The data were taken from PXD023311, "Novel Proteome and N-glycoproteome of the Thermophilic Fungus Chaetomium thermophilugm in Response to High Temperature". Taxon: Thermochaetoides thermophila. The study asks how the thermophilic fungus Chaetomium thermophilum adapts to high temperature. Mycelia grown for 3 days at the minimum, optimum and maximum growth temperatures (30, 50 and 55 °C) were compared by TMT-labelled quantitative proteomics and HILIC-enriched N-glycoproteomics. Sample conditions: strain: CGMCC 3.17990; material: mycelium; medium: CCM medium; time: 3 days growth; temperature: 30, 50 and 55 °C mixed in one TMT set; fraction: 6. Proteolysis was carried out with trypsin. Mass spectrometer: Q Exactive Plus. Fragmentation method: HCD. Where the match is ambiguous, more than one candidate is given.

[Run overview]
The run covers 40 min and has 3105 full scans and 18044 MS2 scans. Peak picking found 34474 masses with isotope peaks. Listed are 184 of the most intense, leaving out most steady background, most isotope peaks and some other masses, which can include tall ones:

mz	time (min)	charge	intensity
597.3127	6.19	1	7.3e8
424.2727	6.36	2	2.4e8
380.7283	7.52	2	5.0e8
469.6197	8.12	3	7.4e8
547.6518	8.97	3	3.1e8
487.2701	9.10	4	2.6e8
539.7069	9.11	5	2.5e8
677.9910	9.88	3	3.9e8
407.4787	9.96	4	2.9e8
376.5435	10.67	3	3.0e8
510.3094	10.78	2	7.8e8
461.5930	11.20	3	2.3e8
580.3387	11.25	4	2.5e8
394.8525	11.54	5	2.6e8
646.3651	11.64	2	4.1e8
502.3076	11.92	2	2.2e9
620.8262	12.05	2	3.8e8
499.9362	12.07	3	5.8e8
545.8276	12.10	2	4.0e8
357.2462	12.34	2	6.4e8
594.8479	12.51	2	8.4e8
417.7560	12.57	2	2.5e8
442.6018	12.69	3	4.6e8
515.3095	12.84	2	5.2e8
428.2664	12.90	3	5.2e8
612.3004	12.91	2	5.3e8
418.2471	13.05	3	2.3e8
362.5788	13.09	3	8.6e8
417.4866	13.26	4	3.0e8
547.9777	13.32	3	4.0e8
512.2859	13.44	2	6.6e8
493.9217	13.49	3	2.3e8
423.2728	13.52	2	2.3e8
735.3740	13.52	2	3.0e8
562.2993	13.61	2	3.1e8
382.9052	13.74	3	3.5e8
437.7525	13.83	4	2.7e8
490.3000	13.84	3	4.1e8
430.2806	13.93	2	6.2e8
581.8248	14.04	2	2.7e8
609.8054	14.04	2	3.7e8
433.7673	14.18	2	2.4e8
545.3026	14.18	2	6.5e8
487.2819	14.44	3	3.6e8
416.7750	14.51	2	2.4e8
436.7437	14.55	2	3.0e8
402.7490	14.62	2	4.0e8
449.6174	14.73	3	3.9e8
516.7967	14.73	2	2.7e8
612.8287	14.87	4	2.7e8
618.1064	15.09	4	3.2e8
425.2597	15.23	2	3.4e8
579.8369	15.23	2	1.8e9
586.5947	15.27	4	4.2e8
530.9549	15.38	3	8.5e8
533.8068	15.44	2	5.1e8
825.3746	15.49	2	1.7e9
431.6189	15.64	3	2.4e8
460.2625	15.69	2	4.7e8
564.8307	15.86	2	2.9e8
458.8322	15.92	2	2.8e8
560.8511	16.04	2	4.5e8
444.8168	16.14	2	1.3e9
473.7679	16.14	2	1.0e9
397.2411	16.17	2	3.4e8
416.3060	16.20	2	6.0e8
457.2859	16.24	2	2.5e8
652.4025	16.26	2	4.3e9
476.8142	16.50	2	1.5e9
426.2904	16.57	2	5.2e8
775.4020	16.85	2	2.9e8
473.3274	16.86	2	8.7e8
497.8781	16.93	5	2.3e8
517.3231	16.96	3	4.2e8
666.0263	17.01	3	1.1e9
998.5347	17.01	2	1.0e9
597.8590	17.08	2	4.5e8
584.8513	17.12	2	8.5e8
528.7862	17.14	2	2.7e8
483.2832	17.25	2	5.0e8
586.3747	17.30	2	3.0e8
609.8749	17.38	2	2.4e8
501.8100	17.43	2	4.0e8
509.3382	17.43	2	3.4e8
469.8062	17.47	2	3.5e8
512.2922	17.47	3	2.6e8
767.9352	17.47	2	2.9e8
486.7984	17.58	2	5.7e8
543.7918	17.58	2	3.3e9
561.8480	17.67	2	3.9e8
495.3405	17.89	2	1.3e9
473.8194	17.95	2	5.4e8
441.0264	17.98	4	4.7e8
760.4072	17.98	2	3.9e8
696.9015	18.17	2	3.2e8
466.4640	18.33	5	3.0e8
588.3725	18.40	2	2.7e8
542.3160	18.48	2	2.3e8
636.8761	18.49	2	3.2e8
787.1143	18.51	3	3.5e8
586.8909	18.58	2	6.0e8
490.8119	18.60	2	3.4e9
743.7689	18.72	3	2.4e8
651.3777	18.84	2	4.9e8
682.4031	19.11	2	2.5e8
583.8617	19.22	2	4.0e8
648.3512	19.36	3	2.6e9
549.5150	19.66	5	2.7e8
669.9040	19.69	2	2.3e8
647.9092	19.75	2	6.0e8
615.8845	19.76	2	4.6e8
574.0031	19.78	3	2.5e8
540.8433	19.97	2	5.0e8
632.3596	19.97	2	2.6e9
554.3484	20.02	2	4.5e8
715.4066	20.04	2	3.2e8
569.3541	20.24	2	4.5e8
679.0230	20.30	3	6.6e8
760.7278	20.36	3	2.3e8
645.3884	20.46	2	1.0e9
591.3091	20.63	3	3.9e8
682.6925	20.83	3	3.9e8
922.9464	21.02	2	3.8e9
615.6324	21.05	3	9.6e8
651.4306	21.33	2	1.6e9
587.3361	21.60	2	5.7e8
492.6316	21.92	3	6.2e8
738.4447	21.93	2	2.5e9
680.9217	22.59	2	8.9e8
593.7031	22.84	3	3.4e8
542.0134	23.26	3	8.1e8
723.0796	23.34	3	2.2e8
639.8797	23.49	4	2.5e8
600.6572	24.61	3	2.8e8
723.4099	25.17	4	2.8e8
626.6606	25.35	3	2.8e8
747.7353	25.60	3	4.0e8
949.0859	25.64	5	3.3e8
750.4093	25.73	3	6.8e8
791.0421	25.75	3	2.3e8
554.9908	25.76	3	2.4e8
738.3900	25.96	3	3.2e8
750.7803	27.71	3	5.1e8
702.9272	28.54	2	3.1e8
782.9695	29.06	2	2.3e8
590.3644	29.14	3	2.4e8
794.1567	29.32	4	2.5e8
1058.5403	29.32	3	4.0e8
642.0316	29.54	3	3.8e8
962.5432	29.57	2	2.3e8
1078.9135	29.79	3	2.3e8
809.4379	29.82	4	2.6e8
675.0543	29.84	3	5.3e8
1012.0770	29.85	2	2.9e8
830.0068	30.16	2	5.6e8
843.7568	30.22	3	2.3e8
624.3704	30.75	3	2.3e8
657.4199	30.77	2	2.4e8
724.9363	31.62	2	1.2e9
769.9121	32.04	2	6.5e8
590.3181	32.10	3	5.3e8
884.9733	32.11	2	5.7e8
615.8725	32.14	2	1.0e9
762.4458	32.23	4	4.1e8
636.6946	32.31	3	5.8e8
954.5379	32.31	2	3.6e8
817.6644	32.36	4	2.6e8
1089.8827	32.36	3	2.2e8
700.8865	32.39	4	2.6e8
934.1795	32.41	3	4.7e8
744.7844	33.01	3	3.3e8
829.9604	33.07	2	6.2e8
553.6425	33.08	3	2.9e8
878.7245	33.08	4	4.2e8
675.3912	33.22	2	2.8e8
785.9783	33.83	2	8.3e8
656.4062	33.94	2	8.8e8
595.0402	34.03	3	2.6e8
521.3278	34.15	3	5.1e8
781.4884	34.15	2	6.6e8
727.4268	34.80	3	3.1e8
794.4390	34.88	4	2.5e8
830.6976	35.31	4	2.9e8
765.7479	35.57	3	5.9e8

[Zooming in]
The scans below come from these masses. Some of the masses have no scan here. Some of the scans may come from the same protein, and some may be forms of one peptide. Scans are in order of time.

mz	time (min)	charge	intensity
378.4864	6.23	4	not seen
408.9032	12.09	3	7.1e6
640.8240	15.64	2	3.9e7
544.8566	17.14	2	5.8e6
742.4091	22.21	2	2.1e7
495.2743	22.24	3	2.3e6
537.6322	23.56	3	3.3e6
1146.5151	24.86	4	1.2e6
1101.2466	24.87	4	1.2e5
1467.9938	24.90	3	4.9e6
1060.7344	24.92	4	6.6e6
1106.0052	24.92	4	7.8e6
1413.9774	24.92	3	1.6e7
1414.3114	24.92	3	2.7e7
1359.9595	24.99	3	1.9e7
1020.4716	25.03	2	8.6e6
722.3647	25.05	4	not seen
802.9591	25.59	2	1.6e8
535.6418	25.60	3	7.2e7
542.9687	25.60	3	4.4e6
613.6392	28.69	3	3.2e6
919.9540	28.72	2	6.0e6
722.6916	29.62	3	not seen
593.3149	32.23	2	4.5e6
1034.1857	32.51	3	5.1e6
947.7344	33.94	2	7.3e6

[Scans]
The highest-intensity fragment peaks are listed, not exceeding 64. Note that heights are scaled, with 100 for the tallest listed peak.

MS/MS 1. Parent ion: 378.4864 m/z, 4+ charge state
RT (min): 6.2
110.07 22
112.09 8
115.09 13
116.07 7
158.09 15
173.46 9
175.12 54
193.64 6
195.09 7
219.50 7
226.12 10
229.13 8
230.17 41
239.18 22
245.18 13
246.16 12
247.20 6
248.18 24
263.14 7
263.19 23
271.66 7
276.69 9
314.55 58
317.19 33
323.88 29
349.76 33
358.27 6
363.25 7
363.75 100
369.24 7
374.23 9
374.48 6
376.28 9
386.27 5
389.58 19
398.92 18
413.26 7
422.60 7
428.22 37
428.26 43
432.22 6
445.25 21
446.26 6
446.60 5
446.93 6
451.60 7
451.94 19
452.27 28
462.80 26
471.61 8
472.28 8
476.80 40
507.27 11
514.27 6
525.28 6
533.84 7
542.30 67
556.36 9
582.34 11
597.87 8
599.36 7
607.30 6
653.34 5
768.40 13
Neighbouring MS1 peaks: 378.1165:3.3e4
Best hit: (tmt)-RK(tmt)PEPQAAR 0.99
From: Putative heme binding protein (CTHT_0015300, G0S1Y5, Chaetomium thermophilum)
Peak identities: {"112.09": "imm R-NH3", "158.09": "y1-NH3+", "175.12": "y1+", "193.64": "b1++", "226.12": "int PQ", "229.13": "y2-NH3+", "230.17": "tag ion", "246.16": "y2+", "263.14": "y5-NH3++", "271.66": "y5++", "317.19": "y3+", "323.88": "b4+++", "363.75": "b2-NH3++", "374.23": "precursor-NH3++++", "374.48": "precursor-NH3++++ isotope", "386.27": "b1+", "398.92": "b6+++", "422.60": "b7+++", "428.22": "y4-NH3+", "445.25": "y4+", "476.80": "b4-NH3++", "525.28": "y5-NH3+", "533.84": "b5++", "542.30": "y5+", "597.87": "b6++", "653.34": "y6-H2O+", "768.40": "y7+"}

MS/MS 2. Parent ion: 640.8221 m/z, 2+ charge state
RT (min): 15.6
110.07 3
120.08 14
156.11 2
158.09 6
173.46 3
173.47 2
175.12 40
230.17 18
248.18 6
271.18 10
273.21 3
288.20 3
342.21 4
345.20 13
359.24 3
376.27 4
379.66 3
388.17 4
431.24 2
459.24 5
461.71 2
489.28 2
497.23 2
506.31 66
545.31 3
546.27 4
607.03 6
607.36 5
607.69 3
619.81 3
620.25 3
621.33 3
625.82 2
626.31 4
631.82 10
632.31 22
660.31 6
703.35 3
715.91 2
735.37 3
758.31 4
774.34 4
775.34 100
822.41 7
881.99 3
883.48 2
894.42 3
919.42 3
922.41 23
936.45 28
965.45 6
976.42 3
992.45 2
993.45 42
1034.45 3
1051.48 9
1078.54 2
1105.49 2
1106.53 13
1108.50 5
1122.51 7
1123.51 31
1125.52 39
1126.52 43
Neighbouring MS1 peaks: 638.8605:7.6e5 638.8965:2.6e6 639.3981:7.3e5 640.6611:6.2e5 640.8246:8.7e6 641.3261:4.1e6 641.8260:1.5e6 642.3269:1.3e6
Best hit: (tmt)-DNSNDFAIR 0.99
From: Coatomer subunit beta' (CTHT_0037490, G0S7Y9, Chaetomium thermophilum)
Peak identities: {"120.08": "imm F", "158.09": "y1-NH3+", "175.12": "y1+", "230.17": "tag ion", "271.18": "y2-NH3+", "288.20": "y2+", "342.21": "y3-NH3+", "345.20": "b1+", "359.24": "y3+", "431.24": "a2+", "459.24": "b2+", "489.28": "y4-NH3+", "506.31": "y4+", "546.27": "b3+", "621.33": "y5+", "631.82": "precursor-H2O++", "632.31": "precursor-NH3++", "660.31": "b4+", "735.37": "y6+", "758.31": "b5-NH3+", "775.34": "b5+", "822.41": "y7+", "894.42": "a6+", "919.42": "y8-NH3+", "922.41": "b6+", "936.45": "y8+", "965.45": "a7+", "976.42": "b7-NH3+", "993.45": "b7+", "1078.54": "a8+", "1106.53": "b8+"}

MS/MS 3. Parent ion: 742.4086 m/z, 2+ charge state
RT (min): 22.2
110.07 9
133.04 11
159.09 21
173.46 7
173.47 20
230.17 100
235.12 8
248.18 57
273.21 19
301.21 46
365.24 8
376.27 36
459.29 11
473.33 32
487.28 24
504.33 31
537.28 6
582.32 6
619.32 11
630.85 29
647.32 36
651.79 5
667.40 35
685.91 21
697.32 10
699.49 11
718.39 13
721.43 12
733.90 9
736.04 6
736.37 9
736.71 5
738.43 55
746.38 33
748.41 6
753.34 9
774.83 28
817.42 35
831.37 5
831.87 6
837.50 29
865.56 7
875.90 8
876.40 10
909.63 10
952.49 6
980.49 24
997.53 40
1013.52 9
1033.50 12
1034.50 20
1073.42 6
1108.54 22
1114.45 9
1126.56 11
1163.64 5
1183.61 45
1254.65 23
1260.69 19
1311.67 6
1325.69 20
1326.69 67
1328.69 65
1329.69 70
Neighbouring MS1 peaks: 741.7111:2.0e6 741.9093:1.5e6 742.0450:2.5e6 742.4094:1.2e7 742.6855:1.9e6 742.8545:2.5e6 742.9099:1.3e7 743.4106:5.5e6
Best hit: (tmt)-AWC(cam)VAYQK(tmt) 0.99
From: Coatomer subunit beta' (CTHT_0037490, G0S7Y9, Chaetomium thermophilum)
Peak identities: {"133.04": "imm C(cam)", "159.09": "imm W", "230.17": "tag ion", "273.21": "a1+", "301.21": "b1+", "376.27": "y1+", "459.29": "a2+", "487.28": "b2+", "504.33": "y2+", "619.32": "a3+", "647.32": "b3+", "667.40": "y3+", "718.39": "a4+", "733.90": "precursor-NH3++", "738.43": "y4+", "746.38": "b4+", "817.42": "b5+", "837.50": "y5+", "952.49": "a6+", "980.49": "b6+", "997.53": "y6+", "1108.54": "b7+", "1183.61": "y7+"}

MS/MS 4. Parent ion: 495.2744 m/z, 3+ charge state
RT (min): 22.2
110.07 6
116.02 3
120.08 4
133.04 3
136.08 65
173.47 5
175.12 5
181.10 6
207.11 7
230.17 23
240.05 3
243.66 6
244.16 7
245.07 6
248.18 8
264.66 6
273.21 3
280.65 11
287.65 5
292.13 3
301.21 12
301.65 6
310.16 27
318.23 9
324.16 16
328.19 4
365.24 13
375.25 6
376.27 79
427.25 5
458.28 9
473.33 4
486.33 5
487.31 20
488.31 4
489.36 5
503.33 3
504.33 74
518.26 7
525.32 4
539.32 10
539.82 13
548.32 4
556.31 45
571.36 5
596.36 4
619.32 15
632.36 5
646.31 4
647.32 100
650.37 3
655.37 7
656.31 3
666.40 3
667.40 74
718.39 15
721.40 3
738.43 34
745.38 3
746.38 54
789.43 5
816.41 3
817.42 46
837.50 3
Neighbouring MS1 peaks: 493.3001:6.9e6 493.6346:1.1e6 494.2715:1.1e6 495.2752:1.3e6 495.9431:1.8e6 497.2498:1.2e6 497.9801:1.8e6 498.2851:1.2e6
Same neutral mass as scan 3, at another charge and at about the same time. Shared peaks include scan 3's b3+, b4+, b5+, y1+, y2+, y3+, y4+ and y5+.
Best hit: (tmt)-AWC(cam)VAYQK(tmt) 0.99
From: Coatomer subunit beta' (CTHT_0037490, G0S7Y9, Chaetomium thermophilum)
Peak identities: {"133.04": "imm C(cam)", "136.08": "imm Y", "230.17": "tag ion", "244.16": "y2-NH3++", "273.21": "a1+", "292.13": "int YQ", "301.21": "b1+", "376.27": "y1+", "486.33": "y2-H2O+", "487.31": "y2-NH3+", "504.33": "y2+", "619.32": "a3+", "647.32": "b3+", "650.37": "y3-NH3+", "667.40": "y3+", "718.39": "a4+", "721.40": "y4-NH3+", "738.43": "y4+", "746.38": "b4+", "789.43": "a5+", "817.42": "b5+", "837.50": "y5+"}

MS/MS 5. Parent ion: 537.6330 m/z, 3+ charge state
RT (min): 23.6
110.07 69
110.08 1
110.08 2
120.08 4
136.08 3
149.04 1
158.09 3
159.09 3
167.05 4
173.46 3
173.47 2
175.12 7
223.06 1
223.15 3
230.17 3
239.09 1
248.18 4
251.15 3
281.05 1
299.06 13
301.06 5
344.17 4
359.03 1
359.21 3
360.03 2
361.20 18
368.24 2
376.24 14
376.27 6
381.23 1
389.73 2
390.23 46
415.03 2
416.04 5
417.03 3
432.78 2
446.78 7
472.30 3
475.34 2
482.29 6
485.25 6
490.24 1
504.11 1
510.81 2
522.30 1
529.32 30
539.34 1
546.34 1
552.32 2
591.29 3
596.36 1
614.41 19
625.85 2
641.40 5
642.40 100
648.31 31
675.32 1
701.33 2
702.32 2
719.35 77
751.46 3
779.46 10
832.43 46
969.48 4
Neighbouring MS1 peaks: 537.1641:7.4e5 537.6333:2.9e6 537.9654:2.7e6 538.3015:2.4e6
Best hit: (tmt)-ELGLHLAGTEWR 0.99
From: Acyltransferase-like protein (CTHT_0031150, G0S4J1, Chaetomium thermophilum)
Peak identities: {"110.07": "imm H", "158.09": "y1-NH3+", "159.09": "imm W", "175.12": "y1+", "223.15": "int LH-CO", "230.17": "tag ion", "251.15": "int LH", "344.17": "y2-NH3+", "359.21": "b1+", "361.20": "y2+", "381.23": "b5-H2O++", "390.23": "b5++", "446.78": "b6++", "472.30": "b2+", "482.29": "b7++", "485.25": "y8++", "490.24": "y3+", "510.81": "b8++", "529.32": "b3+", "552.32": "b9-H2O++", "591.29": "y4+", "614.41": "a4+", "625.85": "b10++", "642.40": "b4+", "648.31": "y5+", "701.33": "y6-H2O+", "702.32": "y6-NH3+", "719.35": "y6+", "751.46": "a5+", "779.46": "b5+", "832.43": "y7+", "969.48": "y8+"}

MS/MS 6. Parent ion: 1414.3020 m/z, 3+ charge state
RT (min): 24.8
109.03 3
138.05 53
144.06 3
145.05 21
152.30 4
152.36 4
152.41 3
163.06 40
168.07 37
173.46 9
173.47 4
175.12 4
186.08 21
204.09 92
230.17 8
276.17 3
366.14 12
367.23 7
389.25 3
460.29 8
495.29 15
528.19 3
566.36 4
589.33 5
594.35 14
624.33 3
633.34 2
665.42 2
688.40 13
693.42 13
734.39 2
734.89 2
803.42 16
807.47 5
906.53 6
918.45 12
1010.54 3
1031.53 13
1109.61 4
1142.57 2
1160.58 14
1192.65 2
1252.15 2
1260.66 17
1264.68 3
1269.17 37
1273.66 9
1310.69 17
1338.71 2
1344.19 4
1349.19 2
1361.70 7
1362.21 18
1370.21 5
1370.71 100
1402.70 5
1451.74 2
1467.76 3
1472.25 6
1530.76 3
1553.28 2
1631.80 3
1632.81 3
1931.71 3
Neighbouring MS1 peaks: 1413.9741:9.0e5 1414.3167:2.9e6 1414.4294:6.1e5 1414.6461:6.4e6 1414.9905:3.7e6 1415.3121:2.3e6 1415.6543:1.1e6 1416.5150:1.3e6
Best hit: (tmt)-HQVVNVTQEIEIDDVEALTR plus an N-glycan near 1703 Da; its composition is open, taking the precursor as the M+1 isotope peak 0.90
From: Uncharacterized protein (CTHT_0003710, G0RZP6, Chaetomium thermophilum)
Peak identities: {"138.05": "HexNAc fragment oxonium", "144.06": "HexNAc fragment oxonium", "168.07": "HexNAc-2H2O oxonium", "175.12": "y1+", "186.08": "HexNAc-H2O oxonium", "204.09": "HexNAc oxonium", "230.17": "tag ion", "276.17": "y2+", "366.14": "HexHexNAc oxonium", "367.23": "b1+", "389.25": "y3+", "460.29": "y4+", "495.29": "b2+", "528.19": "Hex2HexNAc oxonium", "566.36": "a3+", "589.33": "y5+", "594.35": "b3+", "624.33": "b9-NH3++", "665.42": "a4+", "688.40": "y6+", "693.42": "b4+", "803.42": "y7+", "807.47": "b5+", "906.53": "b6+", "918.45": "y8+", "1031.53": "y9+", "1142.57": "y10-H2O+", "1160.58": "y10+", "1264.68": "b9+", "1269.17": "Y0++", "1273.66": "y11+", "1370.71": "Y1++", "1402.70": "y12+", "1472.25": "Y2++", "1530.76": "y13+", "1553.28": "Y3++", "1631.80": "y14+", "1632.81": "y14+ isotope"}

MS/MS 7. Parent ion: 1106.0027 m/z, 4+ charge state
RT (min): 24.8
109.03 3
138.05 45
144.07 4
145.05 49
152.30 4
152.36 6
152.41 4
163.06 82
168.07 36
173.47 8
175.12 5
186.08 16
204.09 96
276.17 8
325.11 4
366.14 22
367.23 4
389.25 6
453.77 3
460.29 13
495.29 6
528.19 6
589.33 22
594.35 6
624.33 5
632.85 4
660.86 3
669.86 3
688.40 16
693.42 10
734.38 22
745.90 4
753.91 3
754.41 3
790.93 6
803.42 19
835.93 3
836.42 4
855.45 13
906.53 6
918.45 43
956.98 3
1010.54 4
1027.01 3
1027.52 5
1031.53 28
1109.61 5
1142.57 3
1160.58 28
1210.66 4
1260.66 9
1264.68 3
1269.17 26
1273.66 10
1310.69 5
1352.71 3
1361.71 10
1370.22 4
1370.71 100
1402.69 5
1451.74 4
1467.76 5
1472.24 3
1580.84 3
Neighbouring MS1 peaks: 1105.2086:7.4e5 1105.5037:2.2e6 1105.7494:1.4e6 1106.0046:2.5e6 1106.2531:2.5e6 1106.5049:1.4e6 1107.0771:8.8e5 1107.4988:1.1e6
Best hit: (tmt)-HQVVNVTQEIEIDDVEALTR plus an N-glycan near 1882 Da; its composition is open, taking the precursor as the M+2 isotope peak 0.90
From: Uncharacterized protein (CTHT_0003710, G0RZP6, Chaetomium thermophilum)
Peak identities: {"138.05": "HexNAc fragment oxonium", "144.07": "HexNAc fragment oxonium", "168.07": "HexNAc-2H2O oxonium", "175.12": "y1+", "186.08": "HexNAc-H2O oxonium", "204.09": "HexNAc oxonium", "276.17": "y2+", "366.14": "HexHexNAc oxonium", "367.23": "b1+", "389.25": "y3+", "453.77": "b6++", "460.29": "y4+", "495.29": "b2+", "528.19": "Hex2HexNAc oxonium", "589.33": "y5+", "594.35": "b3+", "624.33": "b9-NH3++", "632.85": "b9++", "688.40": "y6+", "693.42": "b4+", "753.91": "b11++", "754.41": "b11++ isotope", "803.42": "y7+", "906.53": "b6+", "918.45": "y8+", "1031.53": "y9+", "1142.57": "y10-H2O+", "1160.58": "y10+", "1264.68": "b9+", "1269.17": "Y0++", "1273.66": "y11+", "1370.71": "Y1++", "1402.69": "y12+"}

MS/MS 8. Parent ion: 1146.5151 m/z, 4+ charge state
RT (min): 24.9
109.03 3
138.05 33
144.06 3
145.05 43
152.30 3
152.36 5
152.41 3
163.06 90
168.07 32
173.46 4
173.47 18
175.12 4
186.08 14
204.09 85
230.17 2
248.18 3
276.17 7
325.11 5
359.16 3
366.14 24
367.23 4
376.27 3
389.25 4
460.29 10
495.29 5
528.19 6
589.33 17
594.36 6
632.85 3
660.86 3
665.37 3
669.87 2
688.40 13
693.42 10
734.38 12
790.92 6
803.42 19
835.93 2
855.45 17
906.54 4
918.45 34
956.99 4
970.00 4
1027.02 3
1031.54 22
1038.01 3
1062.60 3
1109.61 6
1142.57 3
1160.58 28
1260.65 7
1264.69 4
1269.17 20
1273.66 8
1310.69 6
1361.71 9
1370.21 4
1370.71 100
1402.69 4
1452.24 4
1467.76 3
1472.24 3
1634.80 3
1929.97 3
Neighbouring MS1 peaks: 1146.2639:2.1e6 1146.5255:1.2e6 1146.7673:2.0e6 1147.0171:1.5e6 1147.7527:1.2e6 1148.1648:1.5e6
Best hit: (tmt)-HQVVNVTQEIEIDDVEALTR with an N-glycan of about 2044 Da, composition not settled, taking the precursor as the M+2 isotope peak 0.90
From: Uncharacterized protein (CTHT_0003710, G0RZP6, Chaetomium thermophilum)
Peak identities: {"138.05": "HexNAc fragment oxonium", "144.06": "HexNAc fragment oxonium", "168.07": "HexNAc-2H2O oxonium", "175.12": "y1+", "186.08": "HexNAc-H2O oxonium", "204.09": "HexNAc oxonium", "230.17": "tag ion", "276.17": "y2+", "359.16": "int TQE", "366.14": "HexHexNAc oxonium", "367.23": "b1+", "389.25": "y3+", "460.29": "y4+", "495.29": "b2+", "528.19": "Hex2HexNAc oxonium", "589.33": "y5+", "594.36": "b3+", "632.85": "b9++", "688.40": "y6+", "693.42": "b4+", "803.42": "y7+", "906.54": "b6+", "918.45": "y8+", "1031.54": "y9+", "1142.57": "y10-H2O+", "1160.58": "y10+", "1264.69": "b9+", "1269.17": "Y0++", "1273.66": "y11+", "1370.71": "Y1++", "1402.69": "y12+", "1472.24": "Y2++"}

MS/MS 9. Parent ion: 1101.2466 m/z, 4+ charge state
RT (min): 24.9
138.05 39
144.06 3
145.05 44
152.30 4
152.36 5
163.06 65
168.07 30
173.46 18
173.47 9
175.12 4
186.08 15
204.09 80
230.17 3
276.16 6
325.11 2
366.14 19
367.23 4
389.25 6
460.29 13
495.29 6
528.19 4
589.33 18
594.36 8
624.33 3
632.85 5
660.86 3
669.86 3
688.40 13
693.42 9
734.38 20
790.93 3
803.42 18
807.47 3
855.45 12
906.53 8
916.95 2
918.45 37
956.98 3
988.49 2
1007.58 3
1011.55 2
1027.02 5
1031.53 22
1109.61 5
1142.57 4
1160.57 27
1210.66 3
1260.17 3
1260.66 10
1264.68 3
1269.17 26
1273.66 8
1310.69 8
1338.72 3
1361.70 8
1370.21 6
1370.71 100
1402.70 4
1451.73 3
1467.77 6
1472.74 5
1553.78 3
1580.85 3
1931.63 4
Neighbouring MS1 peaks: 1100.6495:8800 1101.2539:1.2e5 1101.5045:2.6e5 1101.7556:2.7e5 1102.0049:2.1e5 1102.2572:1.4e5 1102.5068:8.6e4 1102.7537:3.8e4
Best hit: (tmt)-HQVVN(HexNAc2Hex9)VTQEIEIDDVEALTR 0.90
From: Uncharacterized protein (CTHT_0003710, G0RZP6, Chaetomium thermophilum)
Peak identities: {"138.05": "HexNAc fragment oxonium", "144.06": "HexNAc fragment oxonium", "168.07": "HexNAc-2H2O oxonium", "175.12": "y1+", "186.08": "HexNAc-H2O oxonium", "204.09": "HexNAc oxonium", "230.17": "tag ion", "276.16": "y2+", "366.14": "HexHexNAc oxonium", "367.23": "b1+", "389.25": "y3+", "460.29": "y4+", "495.29": "b2+", "528.19": "Hex2HexNAc oxonium", "589.33": "y5+", "594.36": "b3+", "624.33": "b9-NH3++", "632.85": "b9++", "688.40": "y6+", "693.42": "b4+", "803.42": "y7+", "807.47": "b5+", "906.53": "b6+", "918.45": "y8+", "1007.58": "b7+", "1031.53": "y9+", "1142.57": "y10-H2O+", "1160.57": "y10+", "1264.68": "b9+", "1269.17": "Y0++", "1273.66": "y11+", "1370.71": "Y1++", "1402.70": "y12+"}

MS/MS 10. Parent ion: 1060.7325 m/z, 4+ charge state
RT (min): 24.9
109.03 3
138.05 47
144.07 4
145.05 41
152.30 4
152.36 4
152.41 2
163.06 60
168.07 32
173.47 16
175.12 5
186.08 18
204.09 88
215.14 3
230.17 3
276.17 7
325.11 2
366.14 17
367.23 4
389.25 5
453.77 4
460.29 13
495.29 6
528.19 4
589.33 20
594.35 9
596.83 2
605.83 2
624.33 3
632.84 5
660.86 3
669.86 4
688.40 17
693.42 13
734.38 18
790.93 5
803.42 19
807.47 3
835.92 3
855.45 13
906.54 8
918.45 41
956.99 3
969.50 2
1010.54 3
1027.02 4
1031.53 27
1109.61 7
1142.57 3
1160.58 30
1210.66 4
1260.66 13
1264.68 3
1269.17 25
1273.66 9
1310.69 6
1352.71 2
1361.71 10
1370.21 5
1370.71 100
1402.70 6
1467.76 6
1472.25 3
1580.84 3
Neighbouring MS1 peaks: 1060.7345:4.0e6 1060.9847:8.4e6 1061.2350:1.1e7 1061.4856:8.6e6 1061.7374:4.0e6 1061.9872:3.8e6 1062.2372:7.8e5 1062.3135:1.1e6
Best hit: (tmt)-HQVVN(HexNAc2Hex8)VTQEIEIDDVEALTR 0.90
From: Uncharacterized protein (CTHT_0003710, G0RZP6, Chaetomium thermophilum)
Peak identities: {"138.05": "HexNAc fragment oxonium", "144.07": "HexNAc fragment oxonium", "168.07": "HexNAc-2H2O oxonium", "175.12": "y1+", "186.08": "HexNAc-H2O oxonium", "204.09": "HexNAc oxonium", "215.14": "int LT", "230.17": "tag ion", "276.17": "y2+", "366.14": "HexHexNAc oxonium", "367.23": "b1+", "389.25": "y3+", "453.77": "b6++", "460.29": "y4+", "495.29": "b2+", "528.19": "Hex2HexNAc oxonium", "589.33": "y5+", "594.35": "b3+", "624.33": "b9-NH3++", "632.84": "b9++", "688.40": "y6+", "693.42": "b4+", "803.42": "y7+", "807.47": "b5+", "906.54": "b6+", "918.45": "y8+", "1031.53": "y9+", "1142.57": "y10-H2O+", "1160.58": "y10+", "1264.68": "b9+", "1269.17": "Y0++", "1273.66": "y11+", "1370.71": "Y1++", "1402.70": "y12+", "1472.25": "Y2++"}

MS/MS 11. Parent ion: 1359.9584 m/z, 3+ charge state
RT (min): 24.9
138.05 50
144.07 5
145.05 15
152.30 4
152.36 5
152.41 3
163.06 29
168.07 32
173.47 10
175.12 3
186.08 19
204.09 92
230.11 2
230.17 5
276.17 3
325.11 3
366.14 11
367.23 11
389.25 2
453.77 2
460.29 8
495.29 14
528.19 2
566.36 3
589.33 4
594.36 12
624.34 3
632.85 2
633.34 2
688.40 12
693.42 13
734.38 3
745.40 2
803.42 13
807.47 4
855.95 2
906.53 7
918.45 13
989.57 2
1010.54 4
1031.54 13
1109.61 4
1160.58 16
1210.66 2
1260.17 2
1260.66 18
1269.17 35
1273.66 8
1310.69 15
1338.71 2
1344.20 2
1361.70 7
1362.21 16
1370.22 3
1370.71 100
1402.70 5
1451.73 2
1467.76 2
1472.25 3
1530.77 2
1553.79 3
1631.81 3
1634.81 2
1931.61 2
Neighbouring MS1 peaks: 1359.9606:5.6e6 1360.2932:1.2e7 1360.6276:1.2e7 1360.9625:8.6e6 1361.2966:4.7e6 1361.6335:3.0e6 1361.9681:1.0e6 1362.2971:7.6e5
Best hit: (tmt)-HQVVN(HexNAc2Hex7)VTQEIEIDDVEALTR 0.90
From: Uncharacterized protein (CTHT_0003710, G0RZP6, Chaetomium thermophilum)
Peak identities: {"138.05": "HexNAc fragment oxonium", "144.07": "HexNAc fragment oxonium", "168.07": "HexNAc-2H2O oxonium", "175.12": "y1+", "186.08": "HexNAc-H2O oxonium", "204.09": "HexNAc oxonium", "230.11": "int TQ", "230.17": "tag ion", "276.17": "y2+", "366.14": "HexHexNAc oxonium", "367.23": "b1+", "389.25": "y3+", "453.77": "b6++", "460.29": "y4+", "495.29": "b2+", "528.19": "Hex2HexNAc oxonium", "566.36": "a3+", "589.33": "y5+", "594.36": "b3+", "624.34": "b9-NH3++", "632.85": "b9++", "633.34": "b9++ isotope", "688.40": "y6+", "693.42": "b4+", "745.40": "b11-NH3++", "803.42": "y7+", "807.47": "b5+", "906.53": "b6+", "918.45": "y8+", "989.57": "b7-H2O+", "1031.54": "y9+", "1160.58": "y10+", "1269.17": "Y0++", "1273.66": "y11+", "1370.71": "Y1++", "1402.70": "y12+", "1472.25": "Y2++", "1530.77": "y13+", "1631.81": "y14+"}

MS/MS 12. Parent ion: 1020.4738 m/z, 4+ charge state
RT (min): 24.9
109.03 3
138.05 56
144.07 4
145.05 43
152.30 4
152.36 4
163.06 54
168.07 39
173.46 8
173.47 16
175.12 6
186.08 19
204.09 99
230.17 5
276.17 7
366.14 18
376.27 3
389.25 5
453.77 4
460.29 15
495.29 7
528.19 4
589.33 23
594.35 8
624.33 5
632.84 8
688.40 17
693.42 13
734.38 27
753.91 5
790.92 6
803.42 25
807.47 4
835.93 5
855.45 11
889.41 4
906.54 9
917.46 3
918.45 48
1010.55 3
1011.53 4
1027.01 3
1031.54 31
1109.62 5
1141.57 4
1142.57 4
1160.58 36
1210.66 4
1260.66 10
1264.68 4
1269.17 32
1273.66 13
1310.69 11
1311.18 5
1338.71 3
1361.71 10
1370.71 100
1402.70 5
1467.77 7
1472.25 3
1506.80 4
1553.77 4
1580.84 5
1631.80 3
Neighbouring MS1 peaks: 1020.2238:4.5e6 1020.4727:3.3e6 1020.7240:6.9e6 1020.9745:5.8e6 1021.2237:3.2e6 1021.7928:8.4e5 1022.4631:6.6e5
Best hit: (tmt)-HQVVN(HexNAc2Hex7)VTQEIEIDDVEALTR with an M+1 precursor 0.90
From: Uncharacterized protein (CTHT_0003710, G0RZP6, Chaetomium thermophilum)
Peak identities: {"138.05": "HexNAc fragment oxonium", "144.07": "HexNAc fragment oxonium", "168.07": "HexNAc-2H2O oxonium", "175.12": "y1+", "186.08": "HexNAc-H2O oxonium", "204.09": "HexNAc oxonium", "230.17": "tag ion", "276.17": "y2+", "366.14": "HexHexNAc oxonium", "389.25": "y3+", "453.77": "b6++", "460.29": "y4+", "495.29": "b2+", "528.19": "Hex2HexNAc oxonium", "589.33": "y5+", "594.35": "b3+", "624.33": "b9-NH3++", "632.84": "b9++", "688.40": "y6+", "693.42": "b4+", "753.91": "b11++", "803.42": "y7+", "807.47": "b5+", "906.54": "b6+", "918.45": "y8+", "1031.54": "y9+", "1142.57": "y10-H2O+", "1160.58": "y10+", "1264.68": "b9+", "1269.17": "Y0++", "1273.66": "y11+", "1370.71": "Y1++", "1402.70": "y12+", "1472.25": "Y2++", "1506.80": "b11+", "1631.80": "y14+"}

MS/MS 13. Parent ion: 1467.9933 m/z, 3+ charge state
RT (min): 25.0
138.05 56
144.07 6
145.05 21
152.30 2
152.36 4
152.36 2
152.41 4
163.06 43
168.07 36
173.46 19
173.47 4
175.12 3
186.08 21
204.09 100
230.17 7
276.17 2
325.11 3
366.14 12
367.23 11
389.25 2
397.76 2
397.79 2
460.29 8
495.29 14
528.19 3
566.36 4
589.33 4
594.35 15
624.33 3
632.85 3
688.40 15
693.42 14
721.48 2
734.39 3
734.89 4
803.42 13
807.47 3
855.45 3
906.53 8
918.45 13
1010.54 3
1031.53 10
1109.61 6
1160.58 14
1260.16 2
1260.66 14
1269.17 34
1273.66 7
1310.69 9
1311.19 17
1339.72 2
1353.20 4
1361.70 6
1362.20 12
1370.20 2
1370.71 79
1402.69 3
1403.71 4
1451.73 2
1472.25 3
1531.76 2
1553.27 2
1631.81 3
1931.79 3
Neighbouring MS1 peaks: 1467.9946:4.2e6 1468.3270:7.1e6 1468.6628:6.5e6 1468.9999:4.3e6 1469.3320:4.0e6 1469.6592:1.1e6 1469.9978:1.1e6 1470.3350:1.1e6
Best hit: (tmt)-HQVVN(HexNAc2Hex9)VTQEIEIDDVEALTR 0.90
From: Uncharacterized protein (CTHT_0003710, G0RZP6, Chaetomium thermophilum)
Peak identities: {"138.05": "HexNAc fragment oxonium", "144.07": "HexNAc fragment oxonium", "168.07": "HexNAc-2H2O oxonium", "175.12": "y1+", "186.08": "HexNAc-H2O oxonium", "204.09": "HexNAc oxonium", "230.17": "tag ion", "276.17": "y2+", "366.14": "HexHexNAc oxonium", "367.23": "b1+", "389.25": "y3+", "460.29": "y4+", "495.29": "b2+", "528.19": "Hex2HexNAc oxonium", "566.36": "a3+", "589.33": "y5+", "594.35": "b3+", "624.33": "b9-NH3++", "632.85": "b9++", "688.40": "y6+", "693.42": "b4+", "803.42": "y7+", "807.47": "b5+", "906.53": "b6+", "918.45": "y8+", "1031.53": "y9+", "1160.58": "y10+", "1269.17": "Y0++", "1273.66": "y11+", "1370.71": "Y1++", "1402.69": "y12+", "1403.71": "y12+ isotope", "1472.25": "Y2++", "1553.27": "Y3++", "1631.81": "y14+"}

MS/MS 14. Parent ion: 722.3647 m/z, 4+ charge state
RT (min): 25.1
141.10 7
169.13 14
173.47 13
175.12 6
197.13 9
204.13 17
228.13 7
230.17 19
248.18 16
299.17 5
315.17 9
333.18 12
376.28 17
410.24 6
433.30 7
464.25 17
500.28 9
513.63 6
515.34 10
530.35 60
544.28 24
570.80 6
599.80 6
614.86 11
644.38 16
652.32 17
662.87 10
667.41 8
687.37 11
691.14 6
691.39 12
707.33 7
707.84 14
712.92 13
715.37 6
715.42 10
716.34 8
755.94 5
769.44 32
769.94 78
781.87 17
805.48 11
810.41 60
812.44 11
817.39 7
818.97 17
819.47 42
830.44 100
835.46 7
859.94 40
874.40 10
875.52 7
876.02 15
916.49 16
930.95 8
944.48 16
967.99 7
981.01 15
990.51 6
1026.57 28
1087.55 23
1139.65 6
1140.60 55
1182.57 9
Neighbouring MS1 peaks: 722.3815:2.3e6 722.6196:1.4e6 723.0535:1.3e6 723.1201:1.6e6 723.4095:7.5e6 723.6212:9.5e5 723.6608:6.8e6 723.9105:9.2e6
Best hit: (tmt)-ATIEADPVLNAMQSEPYC(cam)HPGK(tmt) 0.99
From: Uncharacterized protein (CTHT_0003710, G0RZP6, Chaetomium thermophilum)
Peak identities: {"169.13": "int PV-CO", "197.13": "int PV", "228.13": "int LN", "230.17": "tag ion", "299.17": "int LNA", "376.28": "y1+", "433.30": "y2+", "515.34": "b3+", "530.35": "y3+", "544.28": "y7++", "599.80": "y8-H2O++", "644.38": "b4+", "652.32": "y9++", "667.41": "y4+", "707.84": "y10-NH3++", "715.42": "b5+", "716.34": "y10++", "781.87": "y11++", "810.41": "y5-NH3+", "812.44": "b6-H2O+", "817.39": "y12++", "830.44": "b6+", "874.40": "y13++", "930.95": "y14++", "990.51": "y6+", "1026.57": "b8+", "1087.55": "y7+", "1139.65": "b9+"}

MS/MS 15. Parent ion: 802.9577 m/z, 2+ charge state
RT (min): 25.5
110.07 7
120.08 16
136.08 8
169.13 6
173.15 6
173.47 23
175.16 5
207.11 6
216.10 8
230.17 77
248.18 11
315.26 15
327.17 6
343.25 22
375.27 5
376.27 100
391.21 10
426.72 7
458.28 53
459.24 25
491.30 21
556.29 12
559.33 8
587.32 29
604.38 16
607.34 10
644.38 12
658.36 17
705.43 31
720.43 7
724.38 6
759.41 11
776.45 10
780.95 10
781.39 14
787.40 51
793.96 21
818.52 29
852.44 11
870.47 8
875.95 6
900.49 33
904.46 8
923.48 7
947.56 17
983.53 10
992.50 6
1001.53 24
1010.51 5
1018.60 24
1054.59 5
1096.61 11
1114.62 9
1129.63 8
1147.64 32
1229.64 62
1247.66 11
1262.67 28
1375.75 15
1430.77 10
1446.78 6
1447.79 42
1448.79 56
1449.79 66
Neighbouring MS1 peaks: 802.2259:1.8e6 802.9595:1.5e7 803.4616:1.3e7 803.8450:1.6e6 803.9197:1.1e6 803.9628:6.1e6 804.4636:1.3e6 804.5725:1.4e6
Best hit: (tmt)-LDEAELTLDK(tmt) 0.99
From: Uncharacterized protein (CTHT_0003710, G0RZP6, Chaetomium thermophilum)
Peak identities: {"230.17": "tag ion", "315.26": "a1+", "343.25": "b1+", "376.27": "y1+", "458.28": "b2+", "491.30": "y2+", "559.33": "a3+", "587.32": "b3+", "604.38": "y3+", "658.36": "b4+", "705.43": "y4+", "759.41": "a5+", "787.40": "b5+", "793.96": "precursor-H2O++", "818.52": "y5+", "900.49": "b6+", "947.56": "y6+", "983.53": "b7-H2O+", "1001.53": "b7+", "1018.60": "y7+", "1096.61": "b8-H2O+", "1114.62": "b8+", "1129.63": "y8-H2O+", "1147.64": "y8+", "1229.64": "b9+", "1262.67": "y9+"}

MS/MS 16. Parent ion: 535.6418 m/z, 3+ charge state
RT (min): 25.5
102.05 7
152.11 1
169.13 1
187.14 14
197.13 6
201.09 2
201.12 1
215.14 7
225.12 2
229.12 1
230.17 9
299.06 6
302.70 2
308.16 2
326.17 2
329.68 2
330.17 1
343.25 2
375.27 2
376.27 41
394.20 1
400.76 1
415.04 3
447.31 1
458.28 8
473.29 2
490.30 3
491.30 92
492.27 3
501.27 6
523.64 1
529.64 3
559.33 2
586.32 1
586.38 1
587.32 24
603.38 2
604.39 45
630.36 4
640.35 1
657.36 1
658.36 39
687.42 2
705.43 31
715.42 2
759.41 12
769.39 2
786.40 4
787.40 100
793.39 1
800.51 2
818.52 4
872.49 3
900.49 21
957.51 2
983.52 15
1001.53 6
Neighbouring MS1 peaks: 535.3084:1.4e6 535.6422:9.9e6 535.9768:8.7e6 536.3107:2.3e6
Same neutral mass as scan 15, in a different charge state and at about the same time. The peaks in common include that scan's b5+, b6+, b7+, y1+, y2+, y3+, y4+ and y5+.
Best hit: (tmt)-LDEAELTLDK(tmt) 0.99
From: Uncharacterized protein (CTHT_0003710, G0RZP6, Chaetomium thermophilum)
Peak identities: {"102.05": "imm E", "187.14": "int LT-CO", "197.13": "int LT-H2O", "201.09": "int EA", "201.12": "int LD-CO", "215.14": "int LT", "229.12": "int LD", "230.17": "tag ion", "302.70": "y3++", "330.17": "int TLD", "343.25": "b1+", "376.27": "y1+", "400.76": "y5-H2O++", "458.28": "b2+", "473.29": "y2-H2O+", "491.30": "y2+", "529.64": "precursor-H2O+++", "559.33": "a3+", "586.38": "y3-H2O+", "587.32": "b3+", "604.39": "y3+", "630.36": "a4+", "640.35": "b4-H2O+", "658.36": "b4+", "687.42": "y4-H2O+", "705.43": "y4+", "759.41": "a5+", "769.39": "b5-H2O+", "787.40": "b5+", "800.51": "y5-H2O+", "818.52": "y5+", "872.49": "a6+", "900.49": "b6+", "983.52": "b7-H2O+", "1001.53": "b7+"}

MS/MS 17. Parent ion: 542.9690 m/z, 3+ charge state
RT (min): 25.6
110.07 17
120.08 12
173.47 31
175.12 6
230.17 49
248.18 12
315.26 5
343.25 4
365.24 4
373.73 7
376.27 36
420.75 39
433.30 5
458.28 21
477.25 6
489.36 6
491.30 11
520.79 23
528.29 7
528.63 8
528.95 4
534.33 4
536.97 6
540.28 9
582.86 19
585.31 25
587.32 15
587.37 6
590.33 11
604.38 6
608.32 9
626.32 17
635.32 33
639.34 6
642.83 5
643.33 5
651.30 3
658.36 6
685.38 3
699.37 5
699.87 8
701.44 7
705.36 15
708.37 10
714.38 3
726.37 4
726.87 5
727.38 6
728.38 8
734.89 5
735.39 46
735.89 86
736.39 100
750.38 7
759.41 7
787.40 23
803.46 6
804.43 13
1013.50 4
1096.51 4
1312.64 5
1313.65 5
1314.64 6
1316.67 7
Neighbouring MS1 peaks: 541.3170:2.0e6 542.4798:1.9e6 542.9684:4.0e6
Best hit: no confident match

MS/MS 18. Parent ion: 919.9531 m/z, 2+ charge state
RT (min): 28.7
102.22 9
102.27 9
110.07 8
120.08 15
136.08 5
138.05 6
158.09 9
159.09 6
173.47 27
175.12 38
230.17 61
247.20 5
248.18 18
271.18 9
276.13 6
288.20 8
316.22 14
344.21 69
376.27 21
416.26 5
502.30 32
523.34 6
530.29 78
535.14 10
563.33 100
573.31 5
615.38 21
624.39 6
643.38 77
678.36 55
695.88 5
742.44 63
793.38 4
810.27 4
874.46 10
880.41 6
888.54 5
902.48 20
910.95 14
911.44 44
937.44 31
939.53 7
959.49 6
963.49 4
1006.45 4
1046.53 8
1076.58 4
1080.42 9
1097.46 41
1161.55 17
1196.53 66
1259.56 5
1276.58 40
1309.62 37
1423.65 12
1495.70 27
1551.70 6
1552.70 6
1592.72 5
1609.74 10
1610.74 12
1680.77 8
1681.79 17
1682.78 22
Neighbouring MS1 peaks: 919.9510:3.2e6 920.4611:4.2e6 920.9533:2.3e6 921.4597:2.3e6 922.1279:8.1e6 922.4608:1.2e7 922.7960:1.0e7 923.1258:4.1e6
Best hit: (tmt)-NWIVC(cam)GSDDFQIR 0.99
From: Coatomer subunit beta' (CTHT_0037490, G0S7Y9, Chaetomium thermophilum)
Peak identities: {"120.08": "imm F", "158.09": "y1-NH3+", "159.09": "imm W", "175.12": "y1+", "230.17": "tag ion", "271.18": "y2-NH3+", "276.13": "int FQ", "288.20": "y2+", "316.22": "a1+", "344.21": "b1+", "416.26": "y3+", "502.30": "a2+", "530.29": "b2+", "563.33": "y4+", "615.38": "a3+", "643.38": "b3+", "678.36": "y5+", "742.44": "b4+", "793.38": "y6+", "880.41": "y7+", "902.48": "b5+", "910.95": "precursor-H2O++", "911.44": "precursor-NH3++", "937.44": "y8+", "959.49": "b6+", "1046.53": "b7+", "1097.46": "y9+", "1161.55": "b8+", "1196.53": "y10+", "1259.56": "b9-NH3+", "1276.58": "b9+", "1309.62": "y11+", "1423.65": "b10+", "1495.70": "y12+", "1551.70": "b11+", "1552.70": "b11+ isotope"}

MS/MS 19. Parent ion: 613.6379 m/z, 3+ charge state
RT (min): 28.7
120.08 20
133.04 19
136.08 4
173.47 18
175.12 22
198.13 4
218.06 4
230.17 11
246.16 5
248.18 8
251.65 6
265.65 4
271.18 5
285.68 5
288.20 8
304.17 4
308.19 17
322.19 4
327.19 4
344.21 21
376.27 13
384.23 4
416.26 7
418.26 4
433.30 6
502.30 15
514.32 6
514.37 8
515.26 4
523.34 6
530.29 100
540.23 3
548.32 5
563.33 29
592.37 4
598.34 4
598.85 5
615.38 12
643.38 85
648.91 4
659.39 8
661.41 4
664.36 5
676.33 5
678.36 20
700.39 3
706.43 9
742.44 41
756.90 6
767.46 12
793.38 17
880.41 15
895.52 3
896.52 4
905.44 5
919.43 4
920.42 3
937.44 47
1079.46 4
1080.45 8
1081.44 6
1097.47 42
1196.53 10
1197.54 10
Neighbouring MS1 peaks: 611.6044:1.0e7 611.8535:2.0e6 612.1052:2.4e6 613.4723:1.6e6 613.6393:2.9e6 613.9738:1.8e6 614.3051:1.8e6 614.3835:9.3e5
The same neutral mass as scan 18, at another charge and at about the same time. Shared peaks include scan 18's y3+, y4+, y5+, y6+, y7+, y8+, y9+ and y10+.
Best hit: (tmt)-NWIVC(cam)GSDDFQIR 0.99
From: Coatomer subunit beta' (CTHT_0037490, G0S7Y9, Chaetomium thermophilum)
Peak identities: {"120.08": "imm F", "133.04": "imm C(cam)", "175.12": "y1+", "218.06": "int C(cam)G", "230.17": "tag ion", "271.18": "y2-NH3+", "288.20": "y2+", "344.21": "b1+", "416.26": "y3+", "502.30": "a2+", "530.29": "b2+", "540.23": "y9-H2O++", "563.33": "y4+", "615.38": "a3+", "643.38": "b3+", "678.36": "y5+", "742.44": "b4+", "793.38": "y6+", "880.41": "y7+", "919.43": "y8-H2O+", "937.44": "y8+", "1079.46": "y9-H2O+", "1097.47": "y9+", "1196.53": "y10+", "1197.54": "y10+ isotope"}

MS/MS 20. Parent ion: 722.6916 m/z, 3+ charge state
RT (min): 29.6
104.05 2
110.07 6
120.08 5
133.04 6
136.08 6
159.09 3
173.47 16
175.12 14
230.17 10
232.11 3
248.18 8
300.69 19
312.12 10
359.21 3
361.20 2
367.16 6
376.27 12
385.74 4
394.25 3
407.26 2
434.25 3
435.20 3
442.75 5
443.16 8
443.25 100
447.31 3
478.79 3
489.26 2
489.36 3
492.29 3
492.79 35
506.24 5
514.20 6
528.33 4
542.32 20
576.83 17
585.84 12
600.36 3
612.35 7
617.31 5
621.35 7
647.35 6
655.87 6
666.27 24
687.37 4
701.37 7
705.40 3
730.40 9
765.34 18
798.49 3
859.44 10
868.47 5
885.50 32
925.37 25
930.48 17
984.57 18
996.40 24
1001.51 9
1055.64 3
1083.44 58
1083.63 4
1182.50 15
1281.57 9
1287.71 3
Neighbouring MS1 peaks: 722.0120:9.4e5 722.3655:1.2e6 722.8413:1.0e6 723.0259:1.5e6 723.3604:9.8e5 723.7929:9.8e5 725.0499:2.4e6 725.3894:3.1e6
Best hit: (tmt)-RVDVADVVSAC(cam)VC(cam)AMER 0.99
From: NAD-dependent epimerase/dehydratase domain-containing protein (CTHT_0003780, G0RZQ3, Chaetomium thermophilum)
Peak identities: {"104.05": "imm M", "133.04": "imm C(cam)", "175.12": "y1+", "230.17": "tag ion", "300.69": "b3++", "385.74": "b5++", "434.25": "b6-H2O++", "435.20": "y3+", "443.25": "b6++", "492.79": "b7++", "506.24": "y4+", "542.32": "b8++", "576.83": "b9-H2O++", "585.84": "b9++", "600.36": "b3+", "612.35": "b10-H2O++", "621.35": "b10++", "666.27": "y5+", "701.37": "b11++", "765.34": "y6+", "868.47": "b6-NH3+", "885.50": "b6+", "925.37": "y7+", "984.57": "b7+", "996.40": "y8+", "1055.64": "a8+", "1083.44": "y9+", "1083.63": "b8+", "1182.50": "y10+", "1281.57": "y11+"}

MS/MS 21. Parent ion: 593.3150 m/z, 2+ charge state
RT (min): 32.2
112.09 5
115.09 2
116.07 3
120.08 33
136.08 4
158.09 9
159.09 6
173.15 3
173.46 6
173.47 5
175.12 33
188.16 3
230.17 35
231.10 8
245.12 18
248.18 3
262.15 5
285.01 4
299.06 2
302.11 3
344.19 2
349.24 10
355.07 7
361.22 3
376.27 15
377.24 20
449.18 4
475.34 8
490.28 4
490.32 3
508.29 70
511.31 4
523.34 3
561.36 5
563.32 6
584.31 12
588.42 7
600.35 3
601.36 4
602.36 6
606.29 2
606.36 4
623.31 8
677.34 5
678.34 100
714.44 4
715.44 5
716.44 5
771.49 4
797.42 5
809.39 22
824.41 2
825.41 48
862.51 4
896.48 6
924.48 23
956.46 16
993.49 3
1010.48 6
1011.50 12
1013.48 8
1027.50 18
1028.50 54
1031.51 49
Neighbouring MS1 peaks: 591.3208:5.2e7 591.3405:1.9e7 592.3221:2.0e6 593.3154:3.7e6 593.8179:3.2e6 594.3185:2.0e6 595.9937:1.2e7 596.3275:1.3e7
Best hit: (tmt)-FWDFVSR 0.99
From: Acyltransferase-like protein (CTHT_0031150, G0S4J1, Chaetomium thermophilum)
Peak identities: {"112.09": "imm R-NH3", "120.08": "imm F", "158.09": "y1-NH3+", "159.09": "imm W", "175.12": "y1+", "230.17": "tag ion", "245.12": "y2-NH3+", "262.15": "y2+", "302.11": "int WD", "344.19": "y3-NH3+", "349.24": "a1+", "361.22": "y3+", "377.24": "b1+", "449.18": "int WDF", "490.28": "y4-H2O+", "508.29": "y4+", "563.32": "b2+", "584.31": "precursor-H2O++", "606.29": "y5-NH3+", "623.31": "y5+", "678.34": "b3+", "797.42": "a4+", "809.39": "y6+", "825.41": "b4+", "896.48": "a5+", "924.48": "b5+", "993.49": "b6-H2O+"}

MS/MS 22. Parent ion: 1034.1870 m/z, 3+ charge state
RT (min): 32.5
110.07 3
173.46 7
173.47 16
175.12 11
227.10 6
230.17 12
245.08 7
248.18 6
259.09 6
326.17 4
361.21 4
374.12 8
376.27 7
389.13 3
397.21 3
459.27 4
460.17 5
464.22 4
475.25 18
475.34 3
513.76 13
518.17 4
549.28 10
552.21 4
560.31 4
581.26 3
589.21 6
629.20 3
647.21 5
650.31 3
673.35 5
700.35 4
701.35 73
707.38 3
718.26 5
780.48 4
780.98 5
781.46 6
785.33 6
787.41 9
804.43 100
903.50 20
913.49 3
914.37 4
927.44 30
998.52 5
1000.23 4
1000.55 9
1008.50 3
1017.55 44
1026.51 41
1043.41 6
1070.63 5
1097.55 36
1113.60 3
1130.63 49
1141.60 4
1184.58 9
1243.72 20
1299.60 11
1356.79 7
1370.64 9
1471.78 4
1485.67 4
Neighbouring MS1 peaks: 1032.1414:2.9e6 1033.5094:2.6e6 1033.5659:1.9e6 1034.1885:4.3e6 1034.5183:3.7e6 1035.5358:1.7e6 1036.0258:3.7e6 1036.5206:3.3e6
Best hit: (tmt)-MNPEPEVASDADEELIINVPFTGQVR with an M+1 precursor 0.99
From: PITH domain-containing protein (CTHT_0002510, G0RZC8, Chaetomium thermophilum)
Peak identities: {"175.12": "y1+", "227.10": "int PE", "230.17": "tag ion", "245.08": "int DE", "259.09": "int EE", "326.17": "int PEV", "361.21": "b1+", "374.12": "int DEE", "389.13": "int SDAD", "397.21": "int PEVA", "459.27": "y4+", "475.25": "b2+", "560.31": "y5+", "673.35": "a4+", "701.35": "b4+", "707.38": "y6+", "787.41": "y7-NH3+", "804.43": "y7+", "903.50": "y8+", "927.44": "b6+", "1008.50": "b7-H2O+", "1017.55": "y9+", "1026.51": "b7+", "1097.55": "b8+", "1113.60": "y10-NH3+", "1130.63": "y10+", "1184.58": "b9+", "1243.72": "y11+", "1299.60": "b10+", "1356.79": "y12+", "1370.64": "b11+", "1485.67": "b12+"}

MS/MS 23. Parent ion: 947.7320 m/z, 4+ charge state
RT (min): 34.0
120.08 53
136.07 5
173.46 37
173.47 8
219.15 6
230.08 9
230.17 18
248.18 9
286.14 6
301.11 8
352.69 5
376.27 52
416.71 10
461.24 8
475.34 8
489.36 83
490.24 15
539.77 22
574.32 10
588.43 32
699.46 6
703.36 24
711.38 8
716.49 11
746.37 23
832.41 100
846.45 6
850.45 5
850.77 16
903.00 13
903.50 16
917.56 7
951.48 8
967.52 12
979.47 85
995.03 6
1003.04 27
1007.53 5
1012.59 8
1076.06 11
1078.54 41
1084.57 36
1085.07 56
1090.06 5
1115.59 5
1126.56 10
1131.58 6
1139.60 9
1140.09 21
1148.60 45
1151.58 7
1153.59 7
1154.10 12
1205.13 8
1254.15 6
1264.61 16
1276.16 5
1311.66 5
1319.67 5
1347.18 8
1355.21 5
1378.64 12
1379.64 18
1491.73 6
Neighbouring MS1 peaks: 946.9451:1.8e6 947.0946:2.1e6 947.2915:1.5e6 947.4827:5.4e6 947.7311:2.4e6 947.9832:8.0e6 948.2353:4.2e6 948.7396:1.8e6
Best hit: (tmt)-AC(cam)LEEFVADNIQYAEIRPNFMESNQVLK(tmt) with an M+1 precursor 0.99
From: adenosine deaminase (CTHT_0041000, G0SA49, Chaetomium thermophilum)
Peak identities: {"120.08": "imm F", "136.07": "imm Y", "230.08": "int DN", "230.17": "tag ion", "286.14": "int VAD", "301.11": "int ADN", "376.27": "y1+", "461.24": "b2+", "489.36": "y2+", "574.32": "b3+", "588.43": "y3+", "699.46": "y4-NH3+", "703.36": "b4+", "716.49": "y4+", "832.41": "b5+", "846.45": "y12++", "903.00": "y13++", "903.50": "y13++ isotope", "917.56": "y6+", "951.48": "a6+", "967.52": "y14++", "979.47": "b6+", "1003.04": "y15++", "1076.06": "y16-NH3++", "1078.54": "b7+", "1084.57": "y16++", "1085.07": "y16++ isotope", "1126.56": "b17++", "1139.60": "y17-H2O++", "1140.09": "y17-NH3++", "1148.60": "y17++", "1205.13": "y18++", "1264.61": "b9+", "1319.67": "y20++", "1378.64": "b10+", "1379.64": "b10+ isotope", "1491.73": "b11+"}

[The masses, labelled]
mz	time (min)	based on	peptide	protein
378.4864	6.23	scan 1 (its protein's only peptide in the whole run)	(tmt)-RK(tmt)PEPQAAR	Putative heme binding protein (G0S1Y5) (rests on one peptide)
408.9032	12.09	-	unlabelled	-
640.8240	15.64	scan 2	(tmt)-DNSNDFAIR	Coatomer subunit beta' (G0S7Y9)
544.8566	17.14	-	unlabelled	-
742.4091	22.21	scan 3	(tmt)-AWC(cam)VAYQK(tmt)	Coatomer subunit beta' (G0S7Y9)
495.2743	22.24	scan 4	(tmt)-AWC(cam)VAYQK(tmt)	Coatomer subunit beta' (G0S7Y9)
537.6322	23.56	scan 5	(tmt)-ELGLHLAGTEWR	Acyltransferase-like protein (G0S4J1)
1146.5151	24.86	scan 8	(tmt)-HQVVNVTQEIEIDDVEALTR carrying about 2044 Da of N-glycan of unsettled composition, taking the precursor as the M+2 isotope peak	Uncharacterized protein (G0RZP6)
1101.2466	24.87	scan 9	(tmt)-HQVVN(HexNAc2Hex9)VTQEIEIDDVEALTR	Uncharacterized protein (G0RZP6)
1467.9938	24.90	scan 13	(tmt)-HQVVN(HexNAc2Hex9)VTQEIEIDDVEALTR	Uncharacterized protein (G0RZP6)
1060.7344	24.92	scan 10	(tmt)-HQVVN(HexNAc2Hex8)VTQEIEIDDVEALTR	Uncharacterized protein (G0RZP6)
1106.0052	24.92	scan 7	(tmt)-HQVVNVTQEIEIDDVEALTR with an N-glycan of about 1882 Da, composition not settled, taking the precursor as the M+2 isotope peak	Uncharacterized protein (G0RZP6)
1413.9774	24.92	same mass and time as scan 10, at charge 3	(tmt)-HQVVN(HexNAc2Hex8)VTQEIEIDDVEALTR	Uncharacterized protein (G0RZP6)
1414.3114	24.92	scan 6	(tmt)-HQVVNVTQEIEIDDVEALTR carrying about 1703 Da of N-glycan of unsettled composition, taking the precursor as the M+1 isotope peak	Uncharacterized protein (G0RZP6)
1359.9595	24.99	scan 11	(tmt)-HQVVN(HexNAc2Hex7)VTQEIEIDDVEALTR	Uncharacterized protein (G0RZP6)
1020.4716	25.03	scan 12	(tmt)-HQVVN(HexNAc2Hex7)VTQEIEIDDVEALTR with an M+1 precursor	Uncharacterized protein (G0RZP6)
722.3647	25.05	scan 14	(tmt)-ATIEADPVLNAMQSEPYC(cam)HPGK(tmt)	Uncharacterized protein (G0RZP6)
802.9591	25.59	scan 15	(tmt)-LDEAELTLDK(tmt)	Uncharacterized protein (G0RZP6)
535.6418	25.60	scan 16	(tmt)-LDEAELTLDK(tmt)	Uncharacterized protein (G0RZP6)
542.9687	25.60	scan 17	unlabelled	-
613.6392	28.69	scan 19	(tmt)-NWIVC(cam)GSDDFQIR	Coatomer subunit beta' (G0S7Y9)
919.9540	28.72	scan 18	(tmt)-NWIVC(cam)GSDDFQIR	Coatomer subunit beta' (G0S7Y9)
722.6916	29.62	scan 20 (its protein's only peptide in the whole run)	(tmt)-RVDVADVVSAC(cam)VC(cam)AMER	NAD-dependent epimerase/dehydratase domain-containing protein (G0RZQ3) (rests on one peptide)
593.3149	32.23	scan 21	(tmt)-FWDFVSR	Acyltransferase-like protein (G0S4J1)
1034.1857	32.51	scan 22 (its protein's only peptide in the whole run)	(tmt)-MNPEPEVASDADEELIINVPFTGQVR with an M+1 precursor	PITH domain-containing protein (G0RZC8) (rests on one peptide)
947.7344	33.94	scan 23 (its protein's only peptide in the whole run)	(tmt)-AC(cam)LEEFVADNIQYAEIRPNFMESNQVLK(tmt) with an M+1 precursor	adenosine deaminase (G0SA49) (rests on one peptide)

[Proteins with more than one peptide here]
- Scans 2, 3, 4, 18 and 19: 3 peptides of Coatomer subunit beta' (CTHT_0037490, G0S7Y9, Chaetomium thermophilum). These scans cover residues 68-80, 273-280 and 397-405 of its 833 residues.
- Scans 5 and 21: 2 peptides of Acyltransferase-like protein (CTHT_0031150, G0S4J1, Chaetomium thermophilum). These scans cover residues 59-70 and 745-751 of its 833 residues.
- Scans 6, 7, 8, 9, 10, 11, 12, 13, 14, 15 and 16: 3 peptides of Uncharacterized protein (CTHT_0003710, G0RZP6, Chaetomium thermophilum). These scans cover residues 64-73, 133-152 and 267-288 of its 344 residues.